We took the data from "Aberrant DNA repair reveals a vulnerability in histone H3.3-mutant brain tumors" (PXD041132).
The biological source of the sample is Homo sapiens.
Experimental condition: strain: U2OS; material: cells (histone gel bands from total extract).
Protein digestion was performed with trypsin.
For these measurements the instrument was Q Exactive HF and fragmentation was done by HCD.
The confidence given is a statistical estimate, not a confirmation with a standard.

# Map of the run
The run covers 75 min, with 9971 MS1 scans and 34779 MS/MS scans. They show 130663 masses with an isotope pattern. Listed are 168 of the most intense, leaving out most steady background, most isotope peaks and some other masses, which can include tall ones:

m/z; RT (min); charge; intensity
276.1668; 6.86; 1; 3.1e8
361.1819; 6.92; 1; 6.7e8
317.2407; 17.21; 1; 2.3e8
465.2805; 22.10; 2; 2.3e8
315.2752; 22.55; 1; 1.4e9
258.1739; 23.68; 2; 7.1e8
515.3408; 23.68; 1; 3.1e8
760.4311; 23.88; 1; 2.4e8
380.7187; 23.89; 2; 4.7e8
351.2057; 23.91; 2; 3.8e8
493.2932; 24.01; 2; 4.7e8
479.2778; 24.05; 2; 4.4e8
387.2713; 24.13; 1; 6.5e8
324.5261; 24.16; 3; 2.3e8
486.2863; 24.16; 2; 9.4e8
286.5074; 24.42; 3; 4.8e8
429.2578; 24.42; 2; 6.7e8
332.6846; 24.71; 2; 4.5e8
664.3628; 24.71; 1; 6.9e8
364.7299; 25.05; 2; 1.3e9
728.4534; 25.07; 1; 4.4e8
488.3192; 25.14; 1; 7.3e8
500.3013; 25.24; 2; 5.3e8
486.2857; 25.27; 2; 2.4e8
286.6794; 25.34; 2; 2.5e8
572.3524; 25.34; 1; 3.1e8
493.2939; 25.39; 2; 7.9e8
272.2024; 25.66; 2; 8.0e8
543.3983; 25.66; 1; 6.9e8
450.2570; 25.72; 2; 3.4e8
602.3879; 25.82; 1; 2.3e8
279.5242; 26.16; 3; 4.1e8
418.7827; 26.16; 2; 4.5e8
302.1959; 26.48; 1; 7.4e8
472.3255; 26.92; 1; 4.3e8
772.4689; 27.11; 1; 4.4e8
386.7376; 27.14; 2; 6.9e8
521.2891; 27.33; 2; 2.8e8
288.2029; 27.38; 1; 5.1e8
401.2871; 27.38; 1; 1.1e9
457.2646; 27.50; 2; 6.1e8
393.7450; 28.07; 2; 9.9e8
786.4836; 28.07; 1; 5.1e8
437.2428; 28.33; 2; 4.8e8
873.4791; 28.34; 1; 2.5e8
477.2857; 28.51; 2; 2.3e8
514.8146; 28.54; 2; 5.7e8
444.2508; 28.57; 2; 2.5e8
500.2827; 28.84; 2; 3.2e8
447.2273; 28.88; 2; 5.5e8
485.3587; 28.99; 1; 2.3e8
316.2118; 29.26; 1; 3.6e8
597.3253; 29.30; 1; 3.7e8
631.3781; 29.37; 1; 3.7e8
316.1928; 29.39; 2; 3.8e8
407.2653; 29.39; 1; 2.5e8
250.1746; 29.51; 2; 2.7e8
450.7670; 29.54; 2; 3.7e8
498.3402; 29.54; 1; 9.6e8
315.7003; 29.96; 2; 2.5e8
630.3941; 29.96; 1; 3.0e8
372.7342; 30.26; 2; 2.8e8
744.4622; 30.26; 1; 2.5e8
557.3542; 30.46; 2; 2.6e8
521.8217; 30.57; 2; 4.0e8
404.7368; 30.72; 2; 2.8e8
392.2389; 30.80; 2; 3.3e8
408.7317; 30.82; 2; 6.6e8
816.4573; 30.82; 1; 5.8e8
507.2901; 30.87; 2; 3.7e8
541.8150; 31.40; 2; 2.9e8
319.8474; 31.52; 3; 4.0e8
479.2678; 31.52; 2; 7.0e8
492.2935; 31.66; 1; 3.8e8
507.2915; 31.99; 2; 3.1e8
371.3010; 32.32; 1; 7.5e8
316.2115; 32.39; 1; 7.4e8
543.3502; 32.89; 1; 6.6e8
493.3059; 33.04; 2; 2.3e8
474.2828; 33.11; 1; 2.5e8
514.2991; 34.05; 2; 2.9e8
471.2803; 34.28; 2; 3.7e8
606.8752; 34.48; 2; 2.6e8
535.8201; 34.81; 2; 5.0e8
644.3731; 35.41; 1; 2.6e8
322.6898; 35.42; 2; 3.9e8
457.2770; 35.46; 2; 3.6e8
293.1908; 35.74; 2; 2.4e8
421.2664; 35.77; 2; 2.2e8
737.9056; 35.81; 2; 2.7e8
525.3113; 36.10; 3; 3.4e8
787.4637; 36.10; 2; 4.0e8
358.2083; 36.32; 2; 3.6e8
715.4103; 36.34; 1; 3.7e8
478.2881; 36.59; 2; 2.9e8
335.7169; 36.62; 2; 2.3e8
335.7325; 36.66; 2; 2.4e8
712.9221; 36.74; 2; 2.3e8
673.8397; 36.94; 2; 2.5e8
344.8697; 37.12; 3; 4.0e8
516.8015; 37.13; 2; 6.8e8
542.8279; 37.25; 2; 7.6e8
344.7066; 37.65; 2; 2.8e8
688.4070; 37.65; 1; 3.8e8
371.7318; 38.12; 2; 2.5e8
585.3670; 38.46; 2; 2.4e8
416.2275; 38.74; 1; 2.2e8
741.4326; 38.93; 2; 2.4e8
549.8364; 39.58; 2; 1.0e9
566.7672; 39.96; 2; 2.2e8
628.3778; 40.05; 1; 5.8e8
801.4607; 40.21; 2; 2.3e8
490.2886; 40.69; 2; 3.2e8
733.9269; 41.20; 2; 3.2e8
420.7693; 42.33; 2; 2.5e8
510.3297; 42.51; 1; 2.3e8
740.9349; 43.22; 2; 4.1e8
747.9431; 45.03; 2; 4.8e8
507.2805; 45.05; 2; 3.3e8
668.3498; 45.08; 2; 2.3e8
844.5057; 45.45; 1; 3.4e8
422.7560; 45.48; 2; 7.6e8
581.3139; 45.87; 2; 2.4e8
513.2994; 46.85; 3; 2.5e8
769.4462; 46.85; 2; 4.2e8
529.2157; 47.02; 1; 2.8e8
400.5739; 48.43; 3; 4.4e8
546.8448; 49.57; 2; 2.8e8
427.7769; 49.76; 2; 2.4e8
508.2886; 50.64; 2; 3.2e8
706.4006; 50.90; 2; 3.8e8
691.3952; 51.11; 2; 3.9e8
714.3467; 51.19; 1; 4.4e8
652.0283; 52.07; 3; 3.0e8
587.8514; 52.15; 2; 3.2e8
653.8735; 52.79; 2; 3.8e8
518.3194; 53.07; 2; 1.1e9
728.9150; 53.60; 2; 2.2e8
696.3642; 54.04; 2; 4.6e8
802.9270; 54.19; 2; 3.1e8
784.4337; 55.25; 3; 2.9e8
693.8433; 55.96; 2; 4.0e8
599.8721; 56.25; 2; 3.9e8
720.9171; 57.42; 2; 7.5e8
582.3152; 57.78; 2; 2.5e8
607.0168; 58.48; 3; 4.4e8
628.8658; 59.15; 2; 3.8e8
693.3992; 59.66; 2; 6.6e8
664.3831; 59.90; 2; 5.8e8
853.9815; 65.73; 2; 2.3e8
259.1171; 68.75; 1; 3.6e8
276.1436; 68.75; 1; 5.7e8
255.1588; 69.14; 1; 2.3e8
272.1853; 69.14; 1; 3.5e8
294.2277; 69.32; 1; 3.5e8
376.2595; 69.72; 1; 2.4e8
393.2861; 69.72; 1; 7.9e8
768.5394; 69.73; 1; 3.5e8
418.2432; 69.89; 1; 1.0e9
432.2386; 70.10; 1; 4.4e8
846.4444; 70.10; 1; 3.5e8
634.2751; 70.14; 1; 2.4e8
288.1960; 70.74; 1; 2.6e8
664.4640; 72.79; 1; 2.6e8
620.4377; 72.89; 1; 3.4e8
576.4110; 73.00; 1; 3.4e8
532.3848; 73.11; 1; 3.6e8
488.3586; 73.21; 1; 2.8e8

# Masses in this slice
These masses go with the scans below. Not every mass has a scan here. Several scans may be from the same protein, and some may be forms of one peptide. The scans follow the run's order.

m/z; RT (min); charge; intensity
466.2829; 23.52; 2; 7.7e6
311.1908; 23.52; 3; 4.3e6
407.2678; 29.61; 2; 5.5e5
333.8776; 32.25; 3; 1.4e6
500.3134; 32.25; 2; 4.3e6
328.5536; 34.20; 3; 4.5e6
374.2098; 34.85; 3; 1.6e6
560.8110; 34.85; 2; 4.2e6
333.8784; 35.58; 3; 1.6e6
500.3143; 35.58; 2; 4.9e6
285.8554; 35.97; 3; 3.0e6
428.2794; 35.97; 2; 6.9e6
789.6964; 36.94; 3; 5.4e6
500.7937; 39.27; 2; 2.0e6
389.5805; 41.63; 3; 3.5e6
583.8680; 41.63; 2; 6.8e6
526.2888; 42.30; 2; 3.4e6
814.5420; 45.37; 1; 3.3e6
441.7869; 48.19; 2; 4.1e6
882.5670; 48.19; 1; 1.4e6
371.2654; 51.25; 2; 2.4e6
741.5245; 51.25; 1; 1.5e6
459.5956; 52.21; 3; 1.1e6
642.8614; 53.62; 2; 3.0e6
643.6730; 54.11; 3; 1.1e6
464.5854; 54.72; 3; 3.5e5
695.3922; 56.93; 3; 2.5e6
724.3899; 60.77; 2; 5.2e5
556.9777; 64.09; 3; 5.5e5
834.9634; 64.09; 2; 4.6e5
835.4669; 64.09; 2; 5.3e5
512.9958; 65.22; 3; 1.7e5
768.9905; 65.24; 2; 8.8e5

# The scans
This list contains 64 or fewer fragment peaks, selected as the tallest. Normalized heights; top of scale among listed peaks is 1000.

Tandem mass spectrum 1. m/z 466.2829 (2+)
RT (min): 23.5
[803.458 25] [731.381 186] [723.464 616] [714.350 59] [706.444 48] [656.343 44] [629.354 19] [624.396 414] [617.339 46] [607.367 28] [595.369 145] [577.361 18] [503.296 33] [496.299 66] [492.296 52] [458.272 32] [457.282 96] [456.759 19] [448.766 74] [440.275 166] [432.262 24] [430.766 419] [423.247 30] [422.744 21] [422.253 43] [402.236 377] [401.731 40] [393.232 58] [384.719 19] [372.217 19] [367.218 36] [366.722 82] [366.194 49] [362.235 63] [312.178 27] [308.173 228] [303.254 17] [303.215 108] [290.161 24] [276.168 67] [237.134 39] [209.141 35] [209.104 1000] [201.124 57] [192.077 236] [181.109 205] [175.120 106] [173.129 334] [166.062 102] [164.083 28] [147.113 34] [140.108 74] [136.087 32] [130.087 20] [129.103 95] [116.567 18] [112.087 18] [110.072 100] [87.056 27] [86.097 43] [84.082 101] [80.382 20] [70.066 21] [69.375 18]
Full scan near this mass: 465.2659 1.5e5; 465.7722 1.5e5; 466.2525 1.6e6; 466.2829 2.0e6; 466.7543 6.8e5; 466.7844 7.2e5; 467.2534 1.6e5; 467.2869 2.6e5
Peptide call: AHVK[Propionyl]HRK
Reliability: 0.90
From: Large ribosomal subunit protein uL2 (RPL8, P62917)
Peak annotations:
147.11,y1
303.22,y2
440.28,y3
624.40,y4
723.46,y5
362.24,y5++
430.77,y6++
209.10,b2
308.17,b3
492.30,b4
629.35,b5
393.23,b6++
129.10,y1-H2O
130.09,y1-NH3
423.25,y3-NH3
607.37,y4-NH3
706.44,y5-NH3
422.25,y6-NH3++
290.16,b3-H2O
384.72,b6-NH3++
181.11,a2
457.28,precursor-H2O++
209.14,internal-HV-CO
237.13,internal-HV
577.36,internal-VK[Propionyl]HR
84.08,K-NH3 immonium
110.07,H immonium
112.09,R-NH3 immonium

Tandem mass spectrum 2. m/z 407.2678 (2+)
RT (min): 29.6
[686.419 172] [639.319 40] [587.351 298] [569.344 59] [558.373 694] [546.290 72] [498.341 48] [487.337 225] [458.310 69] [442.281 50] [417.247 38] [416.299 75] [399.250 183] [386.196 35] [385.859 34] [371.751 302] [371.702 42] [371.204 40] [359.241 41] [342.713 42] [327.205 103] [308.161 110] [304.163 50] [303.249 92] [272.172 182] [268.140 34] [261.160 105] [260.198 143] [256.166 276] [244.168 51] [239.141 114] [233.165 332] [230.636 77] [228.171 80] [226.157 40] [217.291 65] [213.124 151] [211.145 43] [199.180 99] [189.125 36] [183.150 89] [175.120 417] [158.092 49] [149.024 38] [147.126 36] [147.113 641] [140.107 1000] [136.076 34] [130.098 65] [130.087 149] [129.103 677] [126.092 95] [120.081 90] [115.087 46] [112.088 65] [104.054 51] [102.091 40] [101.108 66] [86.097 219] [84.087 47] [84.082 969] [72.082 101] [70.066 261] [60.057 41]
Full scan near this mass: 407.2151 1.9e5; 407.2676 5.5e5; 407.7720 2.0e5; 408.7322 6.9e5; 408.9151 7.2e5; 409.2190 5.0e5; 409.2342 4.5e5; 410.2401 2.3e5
Peptide call: AK[Propionyl]AALKR
Reliability: 0.90
From: SUMO-activating enzyme subunit 1 (SAE1, Q9UBE0)
Peak annotations:
175.12,y1
416.30,y3
487.34,y4
558.37,y5
371.75,y6++
256.17,b2
327.21,b3
158.09,y1-NH3
239.14,b2-NH3
228.17,a2
84.08,K-NH3 immonium
86.10,L/I immonium
101.11,K immonium
112.09,R-NH3 immonium

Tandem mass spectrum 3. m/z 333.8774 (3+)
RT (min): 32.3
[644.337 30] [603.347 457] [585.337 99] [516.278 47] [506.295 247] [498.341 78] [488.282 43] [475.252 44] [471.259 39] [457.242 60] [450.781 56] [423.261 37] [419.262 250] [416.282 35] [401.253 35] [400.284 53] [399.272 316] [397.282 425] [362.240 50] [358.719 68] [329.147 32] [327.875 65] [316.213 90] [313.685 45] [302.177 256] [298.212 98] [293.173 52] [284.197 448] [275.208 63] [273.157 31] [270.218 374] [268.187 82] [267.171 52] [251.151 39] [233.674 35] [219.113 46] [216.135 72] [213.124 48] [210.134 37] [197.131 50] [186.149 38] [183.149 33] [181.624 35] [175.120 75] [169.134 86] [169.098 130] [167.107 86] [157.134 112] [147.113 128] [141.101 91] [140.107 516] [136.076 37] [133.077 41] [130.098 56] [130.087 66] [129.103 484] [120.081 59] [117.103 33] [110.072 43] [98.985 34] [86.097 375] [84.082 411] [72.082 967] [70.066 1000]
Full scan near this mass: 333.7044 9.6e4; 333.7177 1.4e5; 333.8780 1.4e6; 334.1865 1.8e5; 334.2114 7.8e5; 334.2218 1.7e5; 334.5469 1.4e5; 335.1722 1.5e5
Peptide call: VK[Propionyl]LPSGSKK
Reliability: 0.90
From: Large ribosomal subunit protein uL2 (RPL8, P62917)
Peak annotations:
147.11,y1
275.21,y2
362.24,y3
181.62,y3++
419.26,y4
210.13,y4++
506.30,y5
603.35,y6
302.18,y6++
358.72,y7++
450.78,y8++
284.20,b2
397.28,b3
129.10,y1-H2O
130.09,y1-NH3
401.25,y4-H2O
488.28,y5-H2O
585.34,y6-H2O
293.17,y6-H2O++
267.17,b2-NH3
327.88,precursor-H2O+++
216.14,internal-SK
270.22,internal-K[Propionyl]L-CO
273.16,internal-GSK
298.21,internal-K[Propionyl]L
329.15,internal-PSGS
457.24,internal-PSGSK
70.07,P immonium
72.08,V immonium
84.08,K-NH3 immonium
86.10,L/I immonium

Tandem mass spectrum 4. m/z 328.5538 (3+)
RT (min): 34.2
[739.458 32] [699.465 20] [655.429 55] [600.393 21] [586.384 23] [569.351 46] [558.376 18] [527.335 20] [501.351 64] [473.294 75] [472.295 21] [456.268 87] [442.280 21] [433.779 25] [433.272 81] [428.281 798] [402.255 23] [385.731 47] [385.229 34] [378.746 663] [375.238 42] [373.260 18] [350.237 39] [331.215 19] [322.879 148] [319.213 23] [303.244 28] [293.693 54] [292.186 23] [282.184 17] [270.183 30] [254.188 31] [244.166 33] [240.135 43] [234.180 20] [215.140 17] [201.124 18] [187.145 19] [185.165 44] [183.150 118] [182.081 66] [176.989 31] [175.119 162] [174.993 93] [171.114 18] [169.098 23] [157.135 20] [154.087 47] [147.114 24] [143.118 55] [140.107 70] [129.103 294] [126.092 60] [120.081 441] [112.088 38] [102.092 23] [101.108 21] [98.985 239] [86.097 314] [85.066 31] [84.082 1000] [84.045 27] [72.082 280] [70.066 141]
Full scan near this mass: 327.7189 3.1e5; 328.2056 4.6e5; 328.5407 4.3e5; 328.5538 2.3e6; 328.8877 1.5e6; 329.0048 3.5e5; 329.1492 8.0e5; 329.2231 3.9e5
Peptide call: KVGLIAARR
Reliability: 0.99
From: Large ribosomal subunit protein uL2 (RPL8, P62917)
Peak annotations:
175.12,y1
331.22,y2
402.26,y3
473.29,y4
586.38,y5
293.69,y5++
699.47,y6
350.24,y6++
378.75,y7++
428.28,y8++
385.23,y3-NH3
456.27,y4-NH3
569.35,y5-NH3
739.46,y7-NH3
101.11,a1
322.88,precursor-NH3+++
143.12,internal-GL-CO
171.11,internal-GL
270.18,internal-VGL
72.08,V immonium
84.08,K-NH3 immonium
86.10,L/I immonium
112.09,R-NH3 immonium

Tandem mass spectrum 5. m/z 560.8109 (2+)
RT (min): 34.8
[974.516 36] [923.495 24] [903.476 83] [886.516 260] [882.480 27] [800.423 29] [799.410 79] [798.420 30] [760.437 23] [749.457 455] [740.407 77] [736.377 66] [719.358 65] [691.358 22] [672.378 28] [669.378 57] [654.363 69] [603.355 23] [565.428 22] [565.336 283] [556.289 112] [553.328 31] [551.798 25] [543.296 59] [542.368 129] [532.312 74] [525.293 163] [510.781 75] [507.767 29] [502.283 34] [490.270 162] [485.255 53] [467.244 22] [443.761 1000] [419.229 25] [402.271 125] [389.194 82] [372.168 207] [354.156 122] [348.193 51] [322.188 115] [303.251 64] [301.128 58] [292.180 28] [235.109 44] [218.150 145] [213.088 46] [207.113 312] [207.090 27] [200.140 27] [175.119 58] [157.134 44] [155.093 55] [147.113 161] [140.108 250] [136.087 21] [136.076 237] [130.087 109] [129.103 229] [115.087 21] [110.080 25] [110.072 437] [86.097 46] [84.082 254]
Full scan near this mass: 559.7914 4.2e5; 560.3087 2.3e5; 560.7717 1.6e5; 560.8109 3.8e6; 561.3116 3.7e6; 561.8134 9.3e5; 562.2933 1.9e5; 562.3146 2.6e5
Peptide call: AYHK[Propionyl]YK[Propionyl]AK
Reliability: 0.90
From: Large ribosomal subunit protein uL2 (RPL8, P62917)
Peak annotations:
147.11,y1
218.15,y2
402.27,y3
565.34,y4
749.46,y5
886.52,y6
443.76,y6++
525.29,y7++
235.11,b2
372.17,b3
556.29,b4
719.36,b5
903.48,b6
974.52,b7
129.10,y1-H2O
130.09,y1-NH3
200.14,y2-H2O
354.16,b3-H2O
207.11,a2
691.36,a5
301.13,internal-YH
322.19,internal-HK[Propionyl]
348.19,internal-K[Propionyl]Y
419.23,internal-YK[Propionyl]A
485.26,internal-YHK[Propionyl]
532.31,internal-K[Propionyl]YK[Propionyl]
603.36,internal-K[Propionyl]YK[Propionyl]A
669.38,internal-HK[Propionyl]YK[Propionyl]
84.08,K-NH3 immonium
110.07,H immonium
136.08,Y immonium

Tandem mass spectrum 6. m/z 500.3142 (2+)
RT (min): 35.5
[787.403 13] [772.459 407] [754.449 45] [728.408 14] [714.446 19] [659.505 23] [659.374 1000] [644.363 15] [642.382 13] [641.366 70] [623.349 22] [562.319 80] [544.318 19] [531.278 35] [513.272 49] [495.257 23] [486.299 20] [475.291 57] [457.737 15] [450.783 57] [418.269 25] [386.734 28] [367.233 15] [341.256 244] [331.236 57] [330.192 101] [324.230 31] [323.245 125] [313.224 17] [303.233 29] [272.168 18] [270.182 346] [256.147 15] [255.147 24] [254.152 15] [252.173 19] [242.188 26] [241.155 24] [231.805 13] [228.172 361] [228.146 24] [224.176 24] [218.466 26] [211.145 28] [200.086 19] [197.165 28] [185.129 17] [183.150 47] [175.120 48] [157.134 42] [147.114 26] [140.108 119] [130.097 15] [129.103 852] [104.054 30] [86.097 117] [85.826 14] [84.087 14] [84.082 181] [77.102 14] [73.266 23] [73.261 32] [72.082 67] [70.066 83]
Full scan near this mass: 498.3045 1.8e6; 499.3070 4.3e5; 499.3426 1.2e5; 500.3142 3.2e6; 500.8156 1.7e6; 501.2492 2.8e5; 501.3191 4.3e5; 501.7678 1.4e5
Peptide call: VKLPSGSK[Propionyl]K
Reliability: 0.90
From: Large ribosomal subunit protein uL2 (RPL8, P62917)
Peak annotations:
147.11,y1
331.24,y2
418.27,y3
475.29,y4
562.32,y5
659.37,y6
330.19,y6++
772.46,y7
386.73,y7++
450.78,y8++
228.17,b2
341.26,b3
129.10,y1-H2O
313.22,y2-H2O
544.32,y5-H2O
641.37,y6-H2O
754.45,y7-H2O
211.15,b2-NH3
323.25,b3-H2O
324.23,b3-NH3
242.19,internal-KL
513.27,internal-PSGSK[Propionyl]
70.07,P immonium
72.08,V immonium
84.08,K-NH3 immonium
86.10,L/I immonium

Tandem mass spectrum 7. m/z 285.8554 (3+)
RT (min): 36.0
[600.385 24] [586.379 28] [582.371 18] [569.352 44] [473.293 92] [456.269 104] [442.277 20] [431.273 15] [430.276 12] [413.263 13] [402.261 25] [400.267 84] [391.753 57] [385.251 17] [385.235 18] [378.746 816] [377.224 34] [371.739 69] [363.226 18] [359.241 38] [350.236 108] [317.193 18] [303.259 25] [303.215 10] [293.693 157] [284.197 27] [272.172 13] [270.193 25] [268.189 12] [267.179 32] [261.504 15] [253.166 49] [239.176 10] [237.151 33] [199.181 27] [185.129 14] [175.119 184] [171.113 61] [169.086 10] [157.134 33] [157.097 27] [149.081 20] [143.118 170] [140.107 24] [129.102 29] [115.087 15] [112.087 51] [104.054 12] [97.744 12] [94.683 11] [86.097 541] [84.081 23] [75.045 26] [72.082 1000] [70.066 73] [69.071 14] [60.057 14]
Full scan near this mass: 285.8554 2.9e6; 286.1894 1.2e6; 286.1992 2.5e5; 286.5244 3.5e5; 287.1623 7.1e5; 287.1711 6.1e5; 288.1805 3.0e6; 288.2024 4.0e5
Compared with scan 4, this peptide measures about 128.10 Da lighter. Recurring here: scan 4's y1, y3, y4, y5, y5++, y6++ and y7++.
Peptide call: VGLIAARR
Reliability: 0.99
From: Large ribosomal subunit protein uL2 (RPL8, P62917)
Peak annotations:
175.12,y1
402.26,y3
473.29,y4
237.15,y4++
586.38,y5
293.69,y5++
350.24,y6++
378.75,y7++
157.10,b2
385.24,y3-NH3
456.27,y4-NH3
569.35,y5-NH3
129.10,a2
143.12,internal-GL-CO
157.13,internal-IA-CO
171.11,internal-GL
185.13,internal-IA
284.20,internal-GLI
72.08,V immonium
86.10,L/I immonium
112.09,R-NH3 immonium

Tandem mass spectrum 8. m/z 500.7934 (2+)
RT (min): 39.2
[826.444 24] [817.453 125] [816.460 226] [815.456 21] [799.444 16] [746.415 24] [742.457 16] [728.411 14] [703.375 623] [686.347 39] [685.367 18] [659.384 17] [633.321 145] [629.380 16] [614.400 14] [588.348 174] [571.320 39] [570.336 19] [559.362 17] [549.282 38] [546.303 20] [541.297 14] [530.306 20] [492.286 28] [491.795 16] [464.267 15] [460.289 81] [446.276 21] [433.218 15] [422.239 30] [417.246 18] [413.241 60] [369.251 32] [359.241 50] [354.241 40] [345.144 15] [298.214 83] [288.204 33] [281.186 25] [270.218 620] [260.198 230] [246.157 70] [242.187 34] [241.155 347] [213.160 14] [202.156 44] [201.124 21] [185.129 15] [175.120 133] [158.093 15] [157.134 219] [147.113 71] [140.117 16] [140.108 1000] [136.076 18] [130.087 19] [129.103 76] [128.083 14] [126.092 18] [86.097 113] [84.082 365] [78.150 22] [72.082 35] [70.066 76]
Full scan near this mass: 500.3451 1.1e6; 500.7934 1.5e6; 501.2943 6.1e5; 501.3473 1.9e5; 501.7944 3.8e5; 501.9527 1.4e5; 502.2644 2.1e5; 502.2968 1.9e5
Peptide call: K[Propionyl]LDQTIAR
Reliability: 0.75
Also possible: [Propionyl]-KLDQTIAR (0.10)
Same sequence; the site is what is uncertain.
From: SWI/SNF-related matrix-associated actin-dependent regulator of chromatin subfamily D member 2 (SMARCD2, Q92925)
Peak annotations for the first candidate:
175.12,y1
246.16,y2
359.24,y3
460.29,y4
588.35,y5
703.38,y6
816.46,y7
298.21,b2
413.24,b3
541.30,b4
158.09,y1-NH3
570.34,y5-H2O
571.32,y5-NH3
685.37,y6-H2O
686.35,y6-NH3
281.19,b2-NH3
157.13,a1
270.22,a2
492.29,precursor-NH3++
185.13,internal-IA
345.14,internal-DQT
86.10,L/I immonium

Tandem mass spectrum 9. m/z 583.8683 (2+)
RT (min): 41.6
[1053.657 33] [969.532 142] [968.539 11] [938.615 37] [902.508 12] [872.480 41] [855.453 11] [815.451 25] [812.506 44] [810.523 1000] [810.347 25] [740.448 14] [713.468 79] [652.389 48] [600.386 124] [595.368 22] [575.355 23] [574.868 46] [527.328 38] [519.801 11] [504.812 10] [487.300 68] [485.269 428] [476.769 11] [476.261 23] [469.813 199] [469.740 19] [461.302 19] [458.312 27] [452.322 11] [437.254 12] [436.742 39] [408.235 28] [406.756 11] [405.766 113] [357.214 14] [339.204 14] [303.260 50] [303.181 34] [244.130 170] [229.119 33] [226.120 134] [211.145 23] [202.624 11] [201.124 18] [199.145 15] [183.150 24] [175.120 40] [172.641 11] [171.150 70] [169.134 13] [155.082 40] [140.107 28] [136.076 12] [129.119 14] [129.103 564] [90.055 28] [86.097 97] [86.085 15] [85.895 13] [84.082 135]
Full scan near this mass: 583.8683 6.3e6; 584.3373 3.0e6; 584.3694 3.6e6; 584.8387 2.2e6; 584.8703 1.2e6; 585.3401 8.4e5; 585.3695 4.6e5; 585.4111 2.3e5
Peptide call: IDKPILK[Propionyl]AGR
Reliability: 0.90
From: Large ribosomal subunit protein uL2 (RPL8, P62917)
Peak annotations:
175.12,y1
303.18,y3
487.30,y4
600.39,y5
713.47,y6
810.52,y7
405.77,y7++
938.62,y8
469.81,y8++
1053.66,y9
527.33,y9++
229.12,b2
357.21,b3
461.30,y8-NH3++
339.20,b3-H2O
201.12,a2
574.87,precursor-H2O++
575.36,precursor-NH3++
183.15,internal-PI-CO
211.15,internal-PI
244.13,internal-DK
452.32,internal-KPIL
84.08,K-NH3 immonium
86.10,L/I immonium

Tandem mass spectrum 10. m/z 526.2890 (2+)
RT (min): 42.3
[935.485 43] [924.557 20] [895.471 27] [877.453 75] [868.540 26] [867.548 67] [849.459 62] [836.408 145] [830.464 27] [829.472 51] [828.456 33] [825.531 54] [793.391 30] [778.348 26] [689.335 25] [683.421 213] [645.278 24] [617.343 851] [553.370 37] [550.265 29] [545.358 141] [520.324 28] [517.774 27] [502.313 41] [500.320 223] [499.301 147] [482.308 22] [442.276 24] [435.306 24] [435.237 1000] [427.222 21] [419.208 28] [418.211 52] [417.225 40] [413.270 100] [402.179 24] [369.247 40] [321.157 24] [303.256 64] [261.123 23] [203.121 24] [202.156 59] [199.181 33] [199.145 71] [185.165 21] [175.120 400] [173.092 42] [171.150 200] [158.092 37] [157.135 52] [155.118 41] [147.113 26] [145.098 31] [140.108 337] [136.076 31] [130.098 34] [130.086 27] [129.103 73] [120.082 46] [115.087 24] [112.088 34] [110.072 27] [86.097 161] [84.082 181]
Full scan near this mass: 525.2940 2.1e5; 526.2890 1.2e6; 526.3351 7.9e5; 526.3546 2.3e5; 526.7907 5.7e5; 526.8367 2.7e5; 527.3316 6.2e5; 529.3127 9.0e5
Peptide call: RK[Propionyl]EFPYR
Reliability: 0.45
Also possible: VVFRDPYR (0.20); anything else (0.35)
More than one sequence is compatible with the scan.
From: Complement C5 (C5, P01031), if the peptide is right
Peak annotations for the first candidate:
175.12,y1
435.24,y3
895.47,y6
617.34,b4
877.45,b6
158.09,y1-NH3
321.16,y2-NH3
417.23,y3-H2O
418.21,y3-NH3
442.28,a3
849.46,a6
517.77,precursor-NH3++
261.12,internal-PY
112.09,R-NH3 immonium
120.08,F immonium
136.08,Y immonium

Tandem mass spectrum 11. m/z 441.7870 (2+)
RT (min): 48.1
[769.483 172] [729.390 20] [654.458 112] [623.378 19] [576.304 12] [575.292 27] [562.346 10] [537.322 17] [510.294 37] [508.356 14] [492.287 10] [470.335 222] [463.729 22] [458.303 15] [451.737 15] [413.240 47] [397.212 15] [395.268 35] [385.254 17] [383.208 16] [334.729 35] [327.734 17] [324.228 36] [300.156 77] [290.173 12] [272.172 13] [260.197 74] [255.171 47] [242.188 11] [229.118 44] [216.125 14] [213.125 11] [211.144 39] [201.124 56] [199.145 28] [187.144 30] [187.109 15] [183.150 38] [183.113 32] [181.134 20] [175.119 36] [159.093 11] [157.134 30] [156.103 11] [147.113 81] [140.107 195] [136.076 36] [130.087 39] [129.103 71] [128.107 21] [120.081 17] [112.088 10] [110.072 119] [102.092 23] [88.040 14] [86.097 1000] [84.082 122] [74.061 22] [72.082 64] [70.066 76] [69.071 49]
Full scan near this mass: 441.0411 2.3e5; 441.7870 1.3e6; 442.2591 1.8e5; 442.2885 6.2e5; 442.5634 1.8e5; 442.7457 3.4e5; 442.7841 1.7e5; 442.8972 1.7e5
Relative to scan 9, this peptide measures about 284.16 Da lighter. The peaks in common include that scan's b2. Moved by the same mass, divided by the ion's charge: scan 9's y8 to 654.46 (y5 here), y8++ to 327.73 (y5++ here), y9 to 769.48 (y6 here).
Peptide call: IDK[Propionyl]PILK
Reliability: 0.90
From: Large ribosomal subunit protein uL2 (RPL8, P62917) (or a close relative)
Peak annotations:
147.11,y1
260.20,y2
470.34,y4
654.46,y5
327.73,y5++
769.48,y6
229.12,b2
413.24,b3
510.29,b4
623.38,b5
129.10,y1-H2O
130.09,y1-NH3
242.19,y2-H2O
492.29,b4-H2O
201.12,a2
183.15,internal-PI-CO
211.14,internal-PI
300.16,internal-DK[Propionyl]
324.23,internal-PIL
395.27,internal-K[Propionyl]PI
397.21,internal-DK[Propionyl]P
70.07,P immonium
84.08,K-NH3 immonium
86.10,L/I immonium
88.04,D immonium

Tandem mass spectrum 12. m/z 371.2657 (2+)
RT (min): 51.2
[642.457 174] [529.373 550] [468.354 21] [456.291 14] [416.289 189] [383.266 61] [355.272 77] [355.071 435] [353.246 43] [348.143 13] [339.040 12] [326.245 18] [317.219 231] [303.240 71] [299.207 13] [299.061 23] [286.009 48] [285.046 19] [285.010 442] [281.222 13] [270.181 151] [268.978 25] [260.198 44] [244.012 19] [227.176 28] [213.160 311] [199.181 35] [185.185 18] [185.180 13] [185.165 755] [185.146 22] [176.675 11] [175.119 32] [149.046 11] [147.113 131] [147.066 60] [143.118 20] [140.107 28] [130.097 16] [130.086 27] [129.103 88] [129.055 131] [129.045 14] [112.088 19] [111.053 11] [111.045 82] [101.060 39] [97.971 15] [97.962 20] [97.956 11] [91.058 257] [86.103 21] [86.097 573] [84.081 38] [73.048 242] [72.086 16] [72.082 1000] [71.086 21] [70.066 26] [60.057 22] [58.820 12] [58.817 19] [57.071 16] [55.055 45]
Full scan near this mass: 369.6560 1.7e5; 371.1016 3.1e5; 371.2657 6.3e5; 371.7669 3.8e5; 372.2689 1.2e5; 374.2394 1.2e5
Peptide call: VLLVGLK
Reliability: 0.99
From: SUMO-activating enzyme subunit 1 (SAE1, Q9UBE0)
Peak annotations:
147.11,y1
260.20,y2
317.22,y3
416.29,y4
529.37,y5
642.46,y6
213.16,b2
326.25,b3
129.10,y1-H2O
130.09,y1-NH3
299.21,y3-H2O
185.17,a2
199.18,internal-LL-CO
227.18,internal-LL
270.18,internal-LVG
383.27,internal-LLVG
72.08,V immonium
84.08,K-NH3 immonium
86.10,L/I immonium

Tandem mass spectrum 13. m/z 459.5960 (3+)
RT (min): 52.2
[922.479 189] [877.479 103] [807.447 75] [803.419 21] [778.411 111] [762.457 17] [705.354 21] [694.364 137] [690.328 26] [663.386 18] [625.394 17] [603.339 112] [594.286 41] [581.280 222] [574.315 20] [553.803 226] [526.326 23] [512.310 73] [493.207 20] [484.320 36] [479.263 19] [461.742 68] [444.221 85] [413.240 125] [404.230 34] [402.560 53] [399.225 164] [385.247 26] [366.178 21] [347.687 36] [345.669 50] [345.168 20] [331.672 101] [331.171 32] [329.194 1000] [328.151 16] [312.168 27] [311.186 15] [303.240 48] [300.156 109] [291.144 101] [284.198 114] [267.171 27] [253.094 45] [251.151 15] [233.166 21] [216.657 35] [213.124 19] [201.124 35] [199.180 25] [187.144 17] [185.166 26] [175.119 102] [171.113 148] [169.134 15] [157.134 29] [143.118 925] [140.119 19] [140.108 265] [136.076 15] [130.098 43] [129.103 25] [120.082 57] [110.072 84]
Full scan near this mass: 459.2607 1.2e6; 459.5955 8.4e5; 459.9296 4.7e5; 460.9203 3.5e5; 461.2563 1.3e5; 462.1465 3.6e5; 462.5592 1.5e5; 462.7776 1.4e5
Peptide call: GIVK[Propionyl]DIIHDPGR picked at isotope +1
Reliability: 0.90
From: Large ribosomal subunit protein uL2 (RPL8, P62917)
Peak annotations:
175.12,y1
329.19,y3
444.22,y4
581.28,y5
291.14,y5++
694.36,y6
347.69,y6++
807.45,y7
404.23,y7++
922.48,y8
461.74,y8++
553.80,y9++
603.34,y10++
402.56,y10+++
171.11,b2
311.19,y3-H2O
312.17,y3-NH3
143.12,a2
251.15,internal-IH
253.09,internal-HD
284.20,internal-VK[Propionyl]
300.16,internal-K[Propionyl]D
366.18,internal-IHD
399.23,internal-VK[Propionyl]D
413.24,internal-K[Propionyl]DI
479.26,internal-DIIH
512.31,internal-IVK[Propionyl]D
526.33,internal-K[Propionyl]DII
110.07,H immonium

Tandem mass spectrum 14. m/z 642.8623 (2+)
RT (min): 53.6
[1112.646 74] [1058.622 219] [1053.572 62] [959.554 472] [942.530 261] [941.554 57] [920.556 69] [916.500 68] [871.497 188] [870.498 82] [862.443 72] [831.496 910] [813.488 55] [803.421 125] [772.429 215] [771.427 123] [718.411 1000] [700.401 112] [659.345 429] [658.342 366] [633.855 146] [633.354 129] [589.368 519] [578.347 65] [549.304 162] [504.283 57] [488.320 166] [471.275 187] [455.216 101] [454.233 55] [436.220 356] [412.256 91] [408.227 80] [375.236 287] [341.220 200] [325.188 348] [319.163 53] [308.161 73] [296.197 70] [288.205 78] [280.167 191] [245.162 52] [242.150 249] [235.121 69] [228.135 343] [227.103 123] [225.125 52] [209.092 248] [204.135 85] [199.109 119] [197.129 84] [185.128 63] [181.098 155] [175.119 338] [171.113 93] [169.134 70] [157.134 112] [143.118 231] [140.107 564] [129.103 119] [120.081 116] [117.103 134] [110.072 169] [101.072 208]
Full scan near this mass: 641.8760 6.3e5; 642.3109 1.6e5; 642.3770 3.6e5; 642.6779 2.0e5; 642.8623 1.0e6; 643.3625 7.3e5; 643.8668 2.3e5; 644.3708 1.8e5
Peptide call: EPVQLETLSIR
Reliability: 0.99
From: Small nuclear ribonucleoprotein Sm D1 (SNRPD1, P62314)
Peak annotations:
175.12,y1
288.21,y2
375.24,y3
488.32,y4
589.37,y5
718.41,y6
831.50,y7
959.55,y8
1058.62,y9
578.35,y10++
227.10,b2
454.23,b4
700.40,y6-H2O
813.49,y7-H2O
942.53,y8-NH3
471.28,y8-H2O++
209.09,b2-H2O
308.16,b3-H2O
436.22,b4-H2O
549.30,b5-H2O
199.11,a2
633.86,precursor-H2O++
169.13,internal-PV-CO
197.13,internal-PV
228.14,internal-VQ
242.15,internal-QL
325.19,internal-PVQ
341.22,internal-VQL
101.07,Q immonium

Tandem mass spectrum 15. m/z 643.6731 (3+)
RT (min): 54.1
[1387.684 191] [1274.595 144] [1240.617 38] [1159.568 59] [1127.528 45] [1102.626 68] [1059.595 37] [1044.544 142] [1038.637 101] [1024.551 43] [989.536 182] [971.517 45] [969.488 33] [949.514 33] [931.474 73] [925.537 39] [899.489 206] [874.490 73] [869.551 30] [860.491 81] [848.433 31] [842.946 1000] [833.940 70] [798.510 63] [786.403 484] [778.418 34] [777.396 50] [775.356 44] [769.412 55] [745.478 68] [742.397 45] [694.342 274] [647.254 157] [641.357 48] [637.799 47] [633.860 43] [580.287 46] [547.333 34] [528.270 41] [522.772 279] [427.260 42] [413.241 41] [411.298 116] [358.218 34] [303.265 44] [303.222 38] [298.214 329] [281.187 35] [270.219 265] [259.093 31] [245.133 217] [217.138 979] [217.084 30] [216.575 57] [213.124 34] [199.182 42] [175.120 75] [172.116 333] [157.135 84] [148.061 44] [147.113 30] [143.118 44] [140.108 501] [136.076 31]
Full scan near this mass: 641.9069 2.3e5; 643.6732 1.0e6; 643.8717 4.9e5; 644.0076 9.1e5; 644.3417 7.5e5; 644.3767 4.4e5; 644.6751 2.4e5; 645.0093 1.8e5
Peptide call: MILK[Propionyl]IDDIRKPGESEE
Reliability: 0.90
From: T-complex protein 1 subunit epsilon (CCT5, P48643)
Peak annotations:
148.06,y1
647.25,y6
775.36,y7
1044.54,y9
522.77,y9++
1159.57,y10
580.29,y10++
1274.60,y11
637.80,y11++
1387.68,y12
694.34,y12++
786.40,y13++
842.95,y14++
899.49,y15++
245.13,b2
358.22,b3
259.09,y2-H2O
777.40,y13-H2O++
833.94,y14-H2O++
217.14,a2
217.08,internal-ES
270.22,internal-LK[Propionyl]-CO
298.21,internal-LK[Propionyl]
411.30,internal-ILK[Propionyl]
413.24,internal-K[Propionyl]ID
528.27,internal-K[Propionyl]IDD

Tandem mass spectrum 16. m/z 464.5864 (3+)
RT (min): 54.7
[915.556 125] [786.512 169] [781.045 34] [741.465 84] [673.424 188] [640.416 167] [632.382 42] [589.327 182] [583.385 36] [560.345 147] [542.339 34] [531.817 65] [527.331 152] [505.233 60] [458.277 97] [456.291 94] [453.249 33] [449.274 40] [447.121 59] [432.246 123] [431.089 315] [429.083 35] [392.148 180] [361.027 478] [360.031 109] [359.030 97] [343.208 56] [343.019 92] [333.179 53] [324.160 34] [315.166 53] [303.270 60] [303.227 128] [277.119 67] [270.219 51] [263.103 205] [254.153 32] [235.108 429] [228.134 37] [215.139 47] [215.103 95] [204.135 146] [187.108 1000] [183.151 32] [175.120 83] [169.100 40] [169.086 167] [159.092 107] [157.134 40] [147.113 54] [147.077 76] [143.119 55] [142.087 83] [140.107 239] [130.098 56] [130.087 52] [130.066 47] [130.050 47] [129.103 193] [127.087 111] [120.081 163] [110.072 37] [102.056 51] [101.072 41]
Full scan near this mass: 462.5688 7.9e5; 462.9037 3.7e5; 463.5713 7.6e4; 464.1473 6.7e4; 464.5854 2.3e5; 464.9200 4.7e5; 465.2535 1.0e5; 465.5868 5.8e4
Peptide call: DVDFELIKVEGK
Reliability: 0.99
From: T-complex protein 1 subunit epsilon (CCT5, P48643)
Peak annotations:
147.11,y1
204.14,y2
333.18,y3
432.25,y4
560.35,y5
673.42,y6
786.51,y7
915.56,y8
458.28,y8++
531.82,y9++
589.33,y10++
215.10,b2
129.10,y1-H2O
130.09,y1-NH3
315.17,y3-H2O
542.34,y5-H2O
449.27,y8-H2O++
187.11,a2
392.15,internal-DFE
505.23,internal-DFEL
102.06,E immonium
120.08,F immonium

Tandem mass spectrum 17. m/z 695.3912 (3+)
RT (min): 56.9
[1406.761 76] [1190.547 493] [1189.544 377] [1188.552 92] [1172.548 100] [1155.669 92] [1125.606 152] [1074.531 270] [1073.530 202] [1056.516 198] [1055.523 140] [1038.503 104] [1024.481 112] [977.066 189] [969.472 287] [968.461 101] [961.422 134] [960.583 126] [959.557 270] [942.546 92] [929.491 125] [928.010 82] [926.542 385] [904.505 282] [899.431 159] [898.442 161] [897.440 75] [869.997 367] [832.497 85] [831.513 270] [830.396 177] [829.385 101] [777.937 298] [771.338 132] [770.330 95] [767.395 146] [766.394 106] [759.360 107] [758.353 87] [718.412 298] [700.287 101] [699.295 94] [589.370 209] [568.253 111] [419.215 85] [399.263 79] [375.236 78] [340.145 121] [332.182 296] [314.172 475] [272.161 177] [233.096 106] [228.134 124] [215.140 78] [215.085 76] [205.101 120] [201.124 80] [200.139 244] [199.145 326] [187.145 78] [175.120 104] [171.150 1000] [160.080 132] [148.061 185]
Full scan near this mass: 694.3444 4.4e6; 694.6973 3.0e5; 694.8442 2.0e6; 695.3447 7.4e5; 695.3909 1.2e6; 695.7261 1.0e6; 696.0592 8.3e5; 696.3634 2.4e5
Relative to scan 14, this peptide measures about 799.44 Da heavier. Recurring here: scan 14's y1, y3, y5, y6 and y8.
Peptide call: MTLK[Propionyl]NREPVQLETLSIR
Reliability: 0.90
From: Small nuclear ribonucleoprotein Sm D1 (SNRPD1, P62314)
Peak annotations:
175.12,y1
375.24,y3
589.37,y5
718.41,y6
959.56,y8
1155.67,y10
777.94,y13++
870.00,y14++
926.54,y15++
977.07,y16++
233.10,b2
929.49,b7
1125.61,b9
215.09,b2-H2O
205.10,a2
399.26,internal-TLK[Propionyl]

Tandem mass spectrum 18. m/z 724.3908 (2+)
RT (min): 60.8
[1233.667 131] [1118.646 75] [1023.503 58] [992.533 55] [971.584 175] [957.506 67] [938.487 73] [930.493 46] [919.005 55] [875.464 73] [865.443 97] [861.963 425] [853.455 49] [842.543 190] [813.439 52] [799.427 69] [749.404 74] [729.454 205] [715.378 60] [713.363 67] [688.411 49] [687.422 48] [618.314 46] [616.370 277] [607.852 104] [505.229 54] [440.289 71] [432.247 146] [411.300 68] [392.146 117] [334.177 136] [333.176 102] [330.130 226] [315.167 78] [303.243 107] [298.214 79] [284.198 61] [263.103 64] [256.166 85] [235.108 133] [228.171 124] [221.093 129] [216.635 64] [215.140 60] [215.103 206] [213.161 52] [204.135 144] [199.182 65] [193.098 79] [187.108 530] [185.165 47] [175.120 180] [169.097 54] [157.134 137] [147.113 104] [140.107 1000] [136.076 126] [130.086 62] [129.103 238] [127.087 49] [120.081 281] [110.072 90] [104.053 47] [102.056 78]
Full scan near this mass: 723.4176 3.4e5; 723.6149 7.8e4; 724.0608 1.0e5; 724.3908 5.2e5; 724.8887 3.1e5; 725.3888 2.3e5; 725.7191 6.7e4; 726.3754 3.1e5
Compared with scan 16, this peptide measures about 56.03 Da heavier. Shared peaks include scan 16's b2, y1, y2, y3 and y4. Moved by the same mass: scan 16's y5 to 616.37, y6 to 729.45, y7 to 842.54, y8 to 971.58.
Peptide call: DVDFELIK[Propionyl]VEGK
Reliability: 0.90
From: T-complex protein 1 subunit epsilon (CCT5, P48643)
Peak annotations:
147.11,y1
204.14,y2
333.18,y3
432.25,y4
616.37,y5
729.45,y6
842.54,y7
971.58,y8
1118.65,y9
1233.67,y10
215.10,b2
330.13,b3
129.10,y1-H2O
130.09,y1-NH3
315.17,y3-H2O
187.11,a2
715.38,precursor-H2O++
392.15,internal-DFE
411.30,internal-LIK[Propionyl]
505.23,internal-DFEL
102.06,E immonium
120.08,F immonium

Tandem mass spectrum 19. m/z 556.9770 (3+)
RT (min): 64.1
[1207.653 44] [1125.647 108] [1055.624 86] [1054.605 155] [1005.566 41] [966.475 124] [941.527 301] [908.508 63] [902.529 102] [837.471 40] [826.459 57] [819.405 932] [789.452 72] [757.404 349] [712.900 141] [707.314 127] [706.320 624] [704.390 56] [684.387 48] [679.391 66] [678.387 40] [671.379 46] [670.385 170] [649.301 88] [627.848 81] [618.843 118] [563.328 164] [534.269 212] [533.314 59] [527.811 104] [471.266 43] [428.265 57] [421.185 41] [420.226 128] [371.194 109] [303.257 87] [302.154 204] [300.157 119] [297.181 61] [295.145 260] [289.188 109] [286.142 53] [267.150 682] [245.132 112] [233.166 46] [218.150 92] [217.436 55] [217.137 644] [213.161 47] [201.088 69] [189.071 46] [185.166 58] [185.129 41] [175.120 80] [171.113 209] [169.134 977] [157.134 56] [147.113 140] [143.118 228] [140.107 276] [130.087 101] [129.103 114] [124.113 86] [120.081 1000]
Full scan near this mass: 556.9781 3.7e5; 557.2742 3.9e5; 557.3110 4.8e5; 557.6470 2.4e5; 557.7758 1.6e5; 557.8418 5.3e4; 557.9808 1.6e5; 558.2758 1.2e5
Peptide call: LMGLEALK[Propionyl]SHIMAAK
Reliability: 0.90
From: T-complex protein 1 subunit epsilon (CCT5, P48643)
Peak annotations:
147.11,y1
218.15,y2
289.19,y3
420.23,y4
533.31,y5
757.40,y7
941.53,y8
471.27,y8++
1054.61,y9
527.81,y9++
1125.65,y10
563.33,y10++
627.85,y11++
684.39,y12++
712.90,y13++
245.13,b2
302.15,b3
129.10,y1-H2O
130.09,y1-NH3
618.84,y11-H2O++
704.39,y13-NH3++
217.14,a2
300.16,internal-GLE
371.19,internal-GLEA

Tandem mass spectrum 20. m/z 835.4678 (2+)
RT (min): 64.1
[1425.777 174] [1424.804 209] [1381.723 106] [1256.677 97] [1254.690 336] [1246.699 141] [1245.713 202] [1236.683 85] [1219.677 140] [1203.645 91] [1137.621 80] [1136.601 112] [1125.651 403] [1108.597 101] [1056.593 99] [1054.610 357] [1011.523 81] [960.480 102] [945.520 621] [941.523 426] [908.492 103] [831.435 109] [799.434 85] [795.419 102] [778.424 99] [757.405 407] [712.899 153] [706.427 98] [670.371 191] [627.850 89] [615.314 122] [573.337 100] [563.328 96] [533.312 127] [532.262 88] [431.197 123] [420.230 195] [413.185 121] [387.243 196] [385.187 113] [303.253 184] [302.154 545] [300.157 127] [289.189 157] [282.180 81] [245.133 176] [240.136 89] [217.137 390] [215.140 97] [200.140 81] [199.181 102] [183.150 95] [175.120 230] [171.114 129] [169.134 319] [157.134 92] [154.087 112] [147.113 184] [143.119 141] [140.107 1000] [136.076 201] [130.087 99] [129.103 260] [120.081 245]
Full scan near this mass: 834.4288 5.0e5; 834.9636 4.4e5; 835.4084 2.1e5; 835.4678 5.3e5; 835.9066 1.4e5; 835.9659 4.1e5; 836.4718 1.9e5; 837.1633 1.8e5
Peptide call: LMGLEALK[Propionyl]SHIMAAK picked at isotope +1
Reliability: 0.90
From: T-complex protein 1 subunit epsilon (CCT5, P48643)
Peak annotations:
147.11,y1
289.19,y3
420.23,y4
533.31,y5
670.37,y6
757.41,y7
941.52,y8
1054.61,y9
1125.65,y10
563.33,y10++
1254.69,y11
627.85,y11++
1424.80,y13
712.90,y13++
778.42,y14++
245.13,b2
302.15,b3
615.31,b6
129.10,y1-H2O
130.09,y1-NH3
200.14,y2-H2O
1236.68,y11-H2O
217.14,a2
143.12,internal-GL-CO
171.11,internal-GL
300.16,internal-GLE
431.20,internal-MGLE

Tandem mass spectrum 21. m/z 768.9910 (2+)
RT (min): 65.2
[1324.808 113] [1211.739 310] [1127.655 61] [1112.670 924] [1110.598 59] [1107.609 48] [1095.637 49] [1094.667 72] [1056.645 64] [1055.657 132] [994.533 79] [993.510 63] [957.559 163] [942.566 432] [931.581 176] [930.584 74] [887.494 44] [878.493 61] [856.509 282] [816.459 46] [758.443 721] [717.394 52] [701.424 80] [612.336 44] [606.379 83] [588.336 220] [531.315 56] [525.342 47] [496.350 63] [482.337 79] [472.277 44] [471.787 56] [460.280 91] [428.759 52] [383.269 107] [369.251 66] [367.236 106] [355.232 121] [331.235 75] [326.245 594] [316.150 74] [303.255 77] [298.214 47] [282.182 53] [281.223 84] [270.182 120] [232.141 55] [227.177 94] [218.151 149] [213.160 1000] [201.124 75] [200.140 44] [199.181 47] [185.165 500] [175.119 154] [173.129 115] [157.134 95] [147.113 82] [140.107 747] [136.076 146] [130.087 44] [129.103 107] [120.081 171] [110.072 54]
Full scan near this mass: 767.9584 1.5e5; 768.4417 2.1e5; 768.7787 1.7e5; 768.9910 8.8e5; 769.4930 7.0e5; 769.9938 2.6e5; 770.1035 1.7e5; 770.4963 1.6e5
Compared with scan 12, this peptide measures about 795.45 Da heavier. Recurring here: scan 12's b2, b3 and y1. Shifted by that mass: that scan's y2 to 1055.66 (y10 here), y3 to 1112.67 (y11 here), y4 to 1211.74 (y12 here).
Peptide call: VLLVGLK[Propionyl]GLGAEIAK
Reliability: 0.90
From: SUMO-activating enzyme subunit 1 (SAE1, Q9UBE0)
Peak annotations:
147.11,y1
218.15,y2
331.24,y3
460.28,y4
531.32,y5
588.34,y6
701.42,y7
758.44,y8
942.57,y9
471.79,y9++
1055.66,y10
1112.67,y11
1211.74,y12
606.38,y12++
213.16,b2
326.25,b3
482.34,b5
129.10,y1-H2O
130.09,y1-NH3
200.14,y2-H2O
201.12,y2-NH3
1094.67,y11-H2O
1095.64,y11-NH3
185.17,a2
199.18,internal-LL-CO
227.18,internal-LL
270.18,internal-LVG
298.21,internal-LK[Propionyl]
355.23,internal-GLK[Propionyl]
383.27,internal-LLVG

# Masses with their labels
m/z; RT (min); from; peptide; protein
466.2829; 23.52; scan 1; AHVK[Propionyl]HRK; RPL8
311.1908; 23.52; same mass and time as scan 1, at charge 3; AHVK[Propionyl]HRK; RPL8
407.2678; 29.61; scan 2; AK[Propionyl]AALKR; SAE1
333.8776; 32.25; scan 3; VK[Propionyl]LPSGSKK; RPL8
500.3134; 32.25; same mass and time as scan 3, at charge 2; VK[Propionyl]LPSGSKK; RPL8
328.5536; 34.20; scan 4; KVGLIAARR; RPL8
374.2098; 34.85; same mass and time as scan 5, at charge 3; AYHK[Propionyl]YK[Propionyl]AK; RPL8
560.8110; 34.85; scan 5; AYHK[Propionyl]YK[Propionyl]AK; RPL8
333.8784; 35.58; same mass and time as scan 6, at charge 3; VKLPSGSK[Propionyl]K; RPL8
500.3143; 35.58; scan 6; VKLPSGSK[Propionyl]K; RPL8
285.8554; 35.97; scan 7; VGLIAARR; RPL8
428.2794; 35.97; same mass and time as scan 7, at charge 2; VGLIAARR; RPL8
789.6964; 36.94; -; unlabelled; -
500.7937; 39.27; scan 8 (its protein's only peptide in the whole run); K[Propionyl]LDQTIAR (site uncertain); SMARCD2 (rests on one peptide)
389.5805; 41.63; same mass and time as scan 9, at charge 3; IDKPILK[Propionyl]AGR; RPL8
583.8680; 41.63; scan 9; IDKPILK[Propionyl]AGR; RPL8
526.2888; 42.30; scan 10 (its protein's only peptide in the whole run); RK[Propionyl]EFPYR (only a guess); C5, if the peptide is right (rests on one peptide)
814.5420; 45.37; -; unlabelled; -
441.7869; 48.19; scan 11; IDK[Propionyl]PILK; RPL8 (or a close relative)
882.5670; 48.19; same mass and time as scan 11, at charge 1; IDK[Propionyl]PILK; RPL8 (or a close relative)
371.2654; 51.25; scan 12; VLLVGLK; SAE1
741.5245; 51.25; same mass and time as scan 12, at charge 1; VLLVGLK; SAE1
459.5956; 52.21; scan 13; GIVK[Propionyl]DIIHDPGR picked at isotope +1; RPL8
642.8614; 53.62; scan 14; EPVQLETLSIR; SNRPD1
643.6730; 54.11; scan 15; MILK[Propionyl]IDDIRKPGESEE; CCT5
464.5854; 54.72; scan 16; DVDFELIKVEGK; CCT5
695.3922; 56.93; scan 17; MTLK[Propionyl]NREPVQLETLSIR; SNRPD1
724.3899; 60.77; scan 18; DVDFELIK[Propionyl]VEGK; CCT5
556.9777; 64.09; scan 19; LMGLEALK[Propionyl]SHIMAAK; CCT5
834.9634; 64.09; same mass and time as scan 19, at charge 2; LMGLEALK[Propionyl]SHIMAAK; CCT5
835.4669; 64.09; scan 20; LMGLEALK[Propionyl]SHIMAAK picked at isotope +1; CCT5
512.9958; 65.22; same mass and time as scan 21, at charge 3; VLLVGLK[Propionyl]GLGAEIAK; SAE1
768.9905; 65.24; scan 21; VLLVGLK[Propionyl]GLGAEIAK; SAE1

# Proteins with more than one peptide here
- Scans 1, 3, 4, 5, 6, 7, 9, 11 and 13: 8 peptides of Large ribosomal subunit protein uL2 (RPL8, P62917). These scans cover residues 18-24, 43-54, 148-156, 175-192 and 234-242 of its 257 residues. 1 of the peptides could also come from a close relative.
- Scans 2, 12 and 21: 3 peptides of SUMO-activating enzyme subunit 1 (SAE1, Q9UBE0). These scans cover residues 39-53 and 229-235 of its 346 residues.
- Scans 14 and 17: 2 peptides of Small nuclear ribonucleoprotein Sm D1 (SNRPD1, P62314). These scans cover residues 45-61 of its 119 residues.
- Scans 15, 16, 18, 19 and 20: 3 peptides of T-complex protein 1 subunit epsilon (CCT5, P48643). These scans cover residues 28-42, 203-214 and 526-541 of its 541 residues.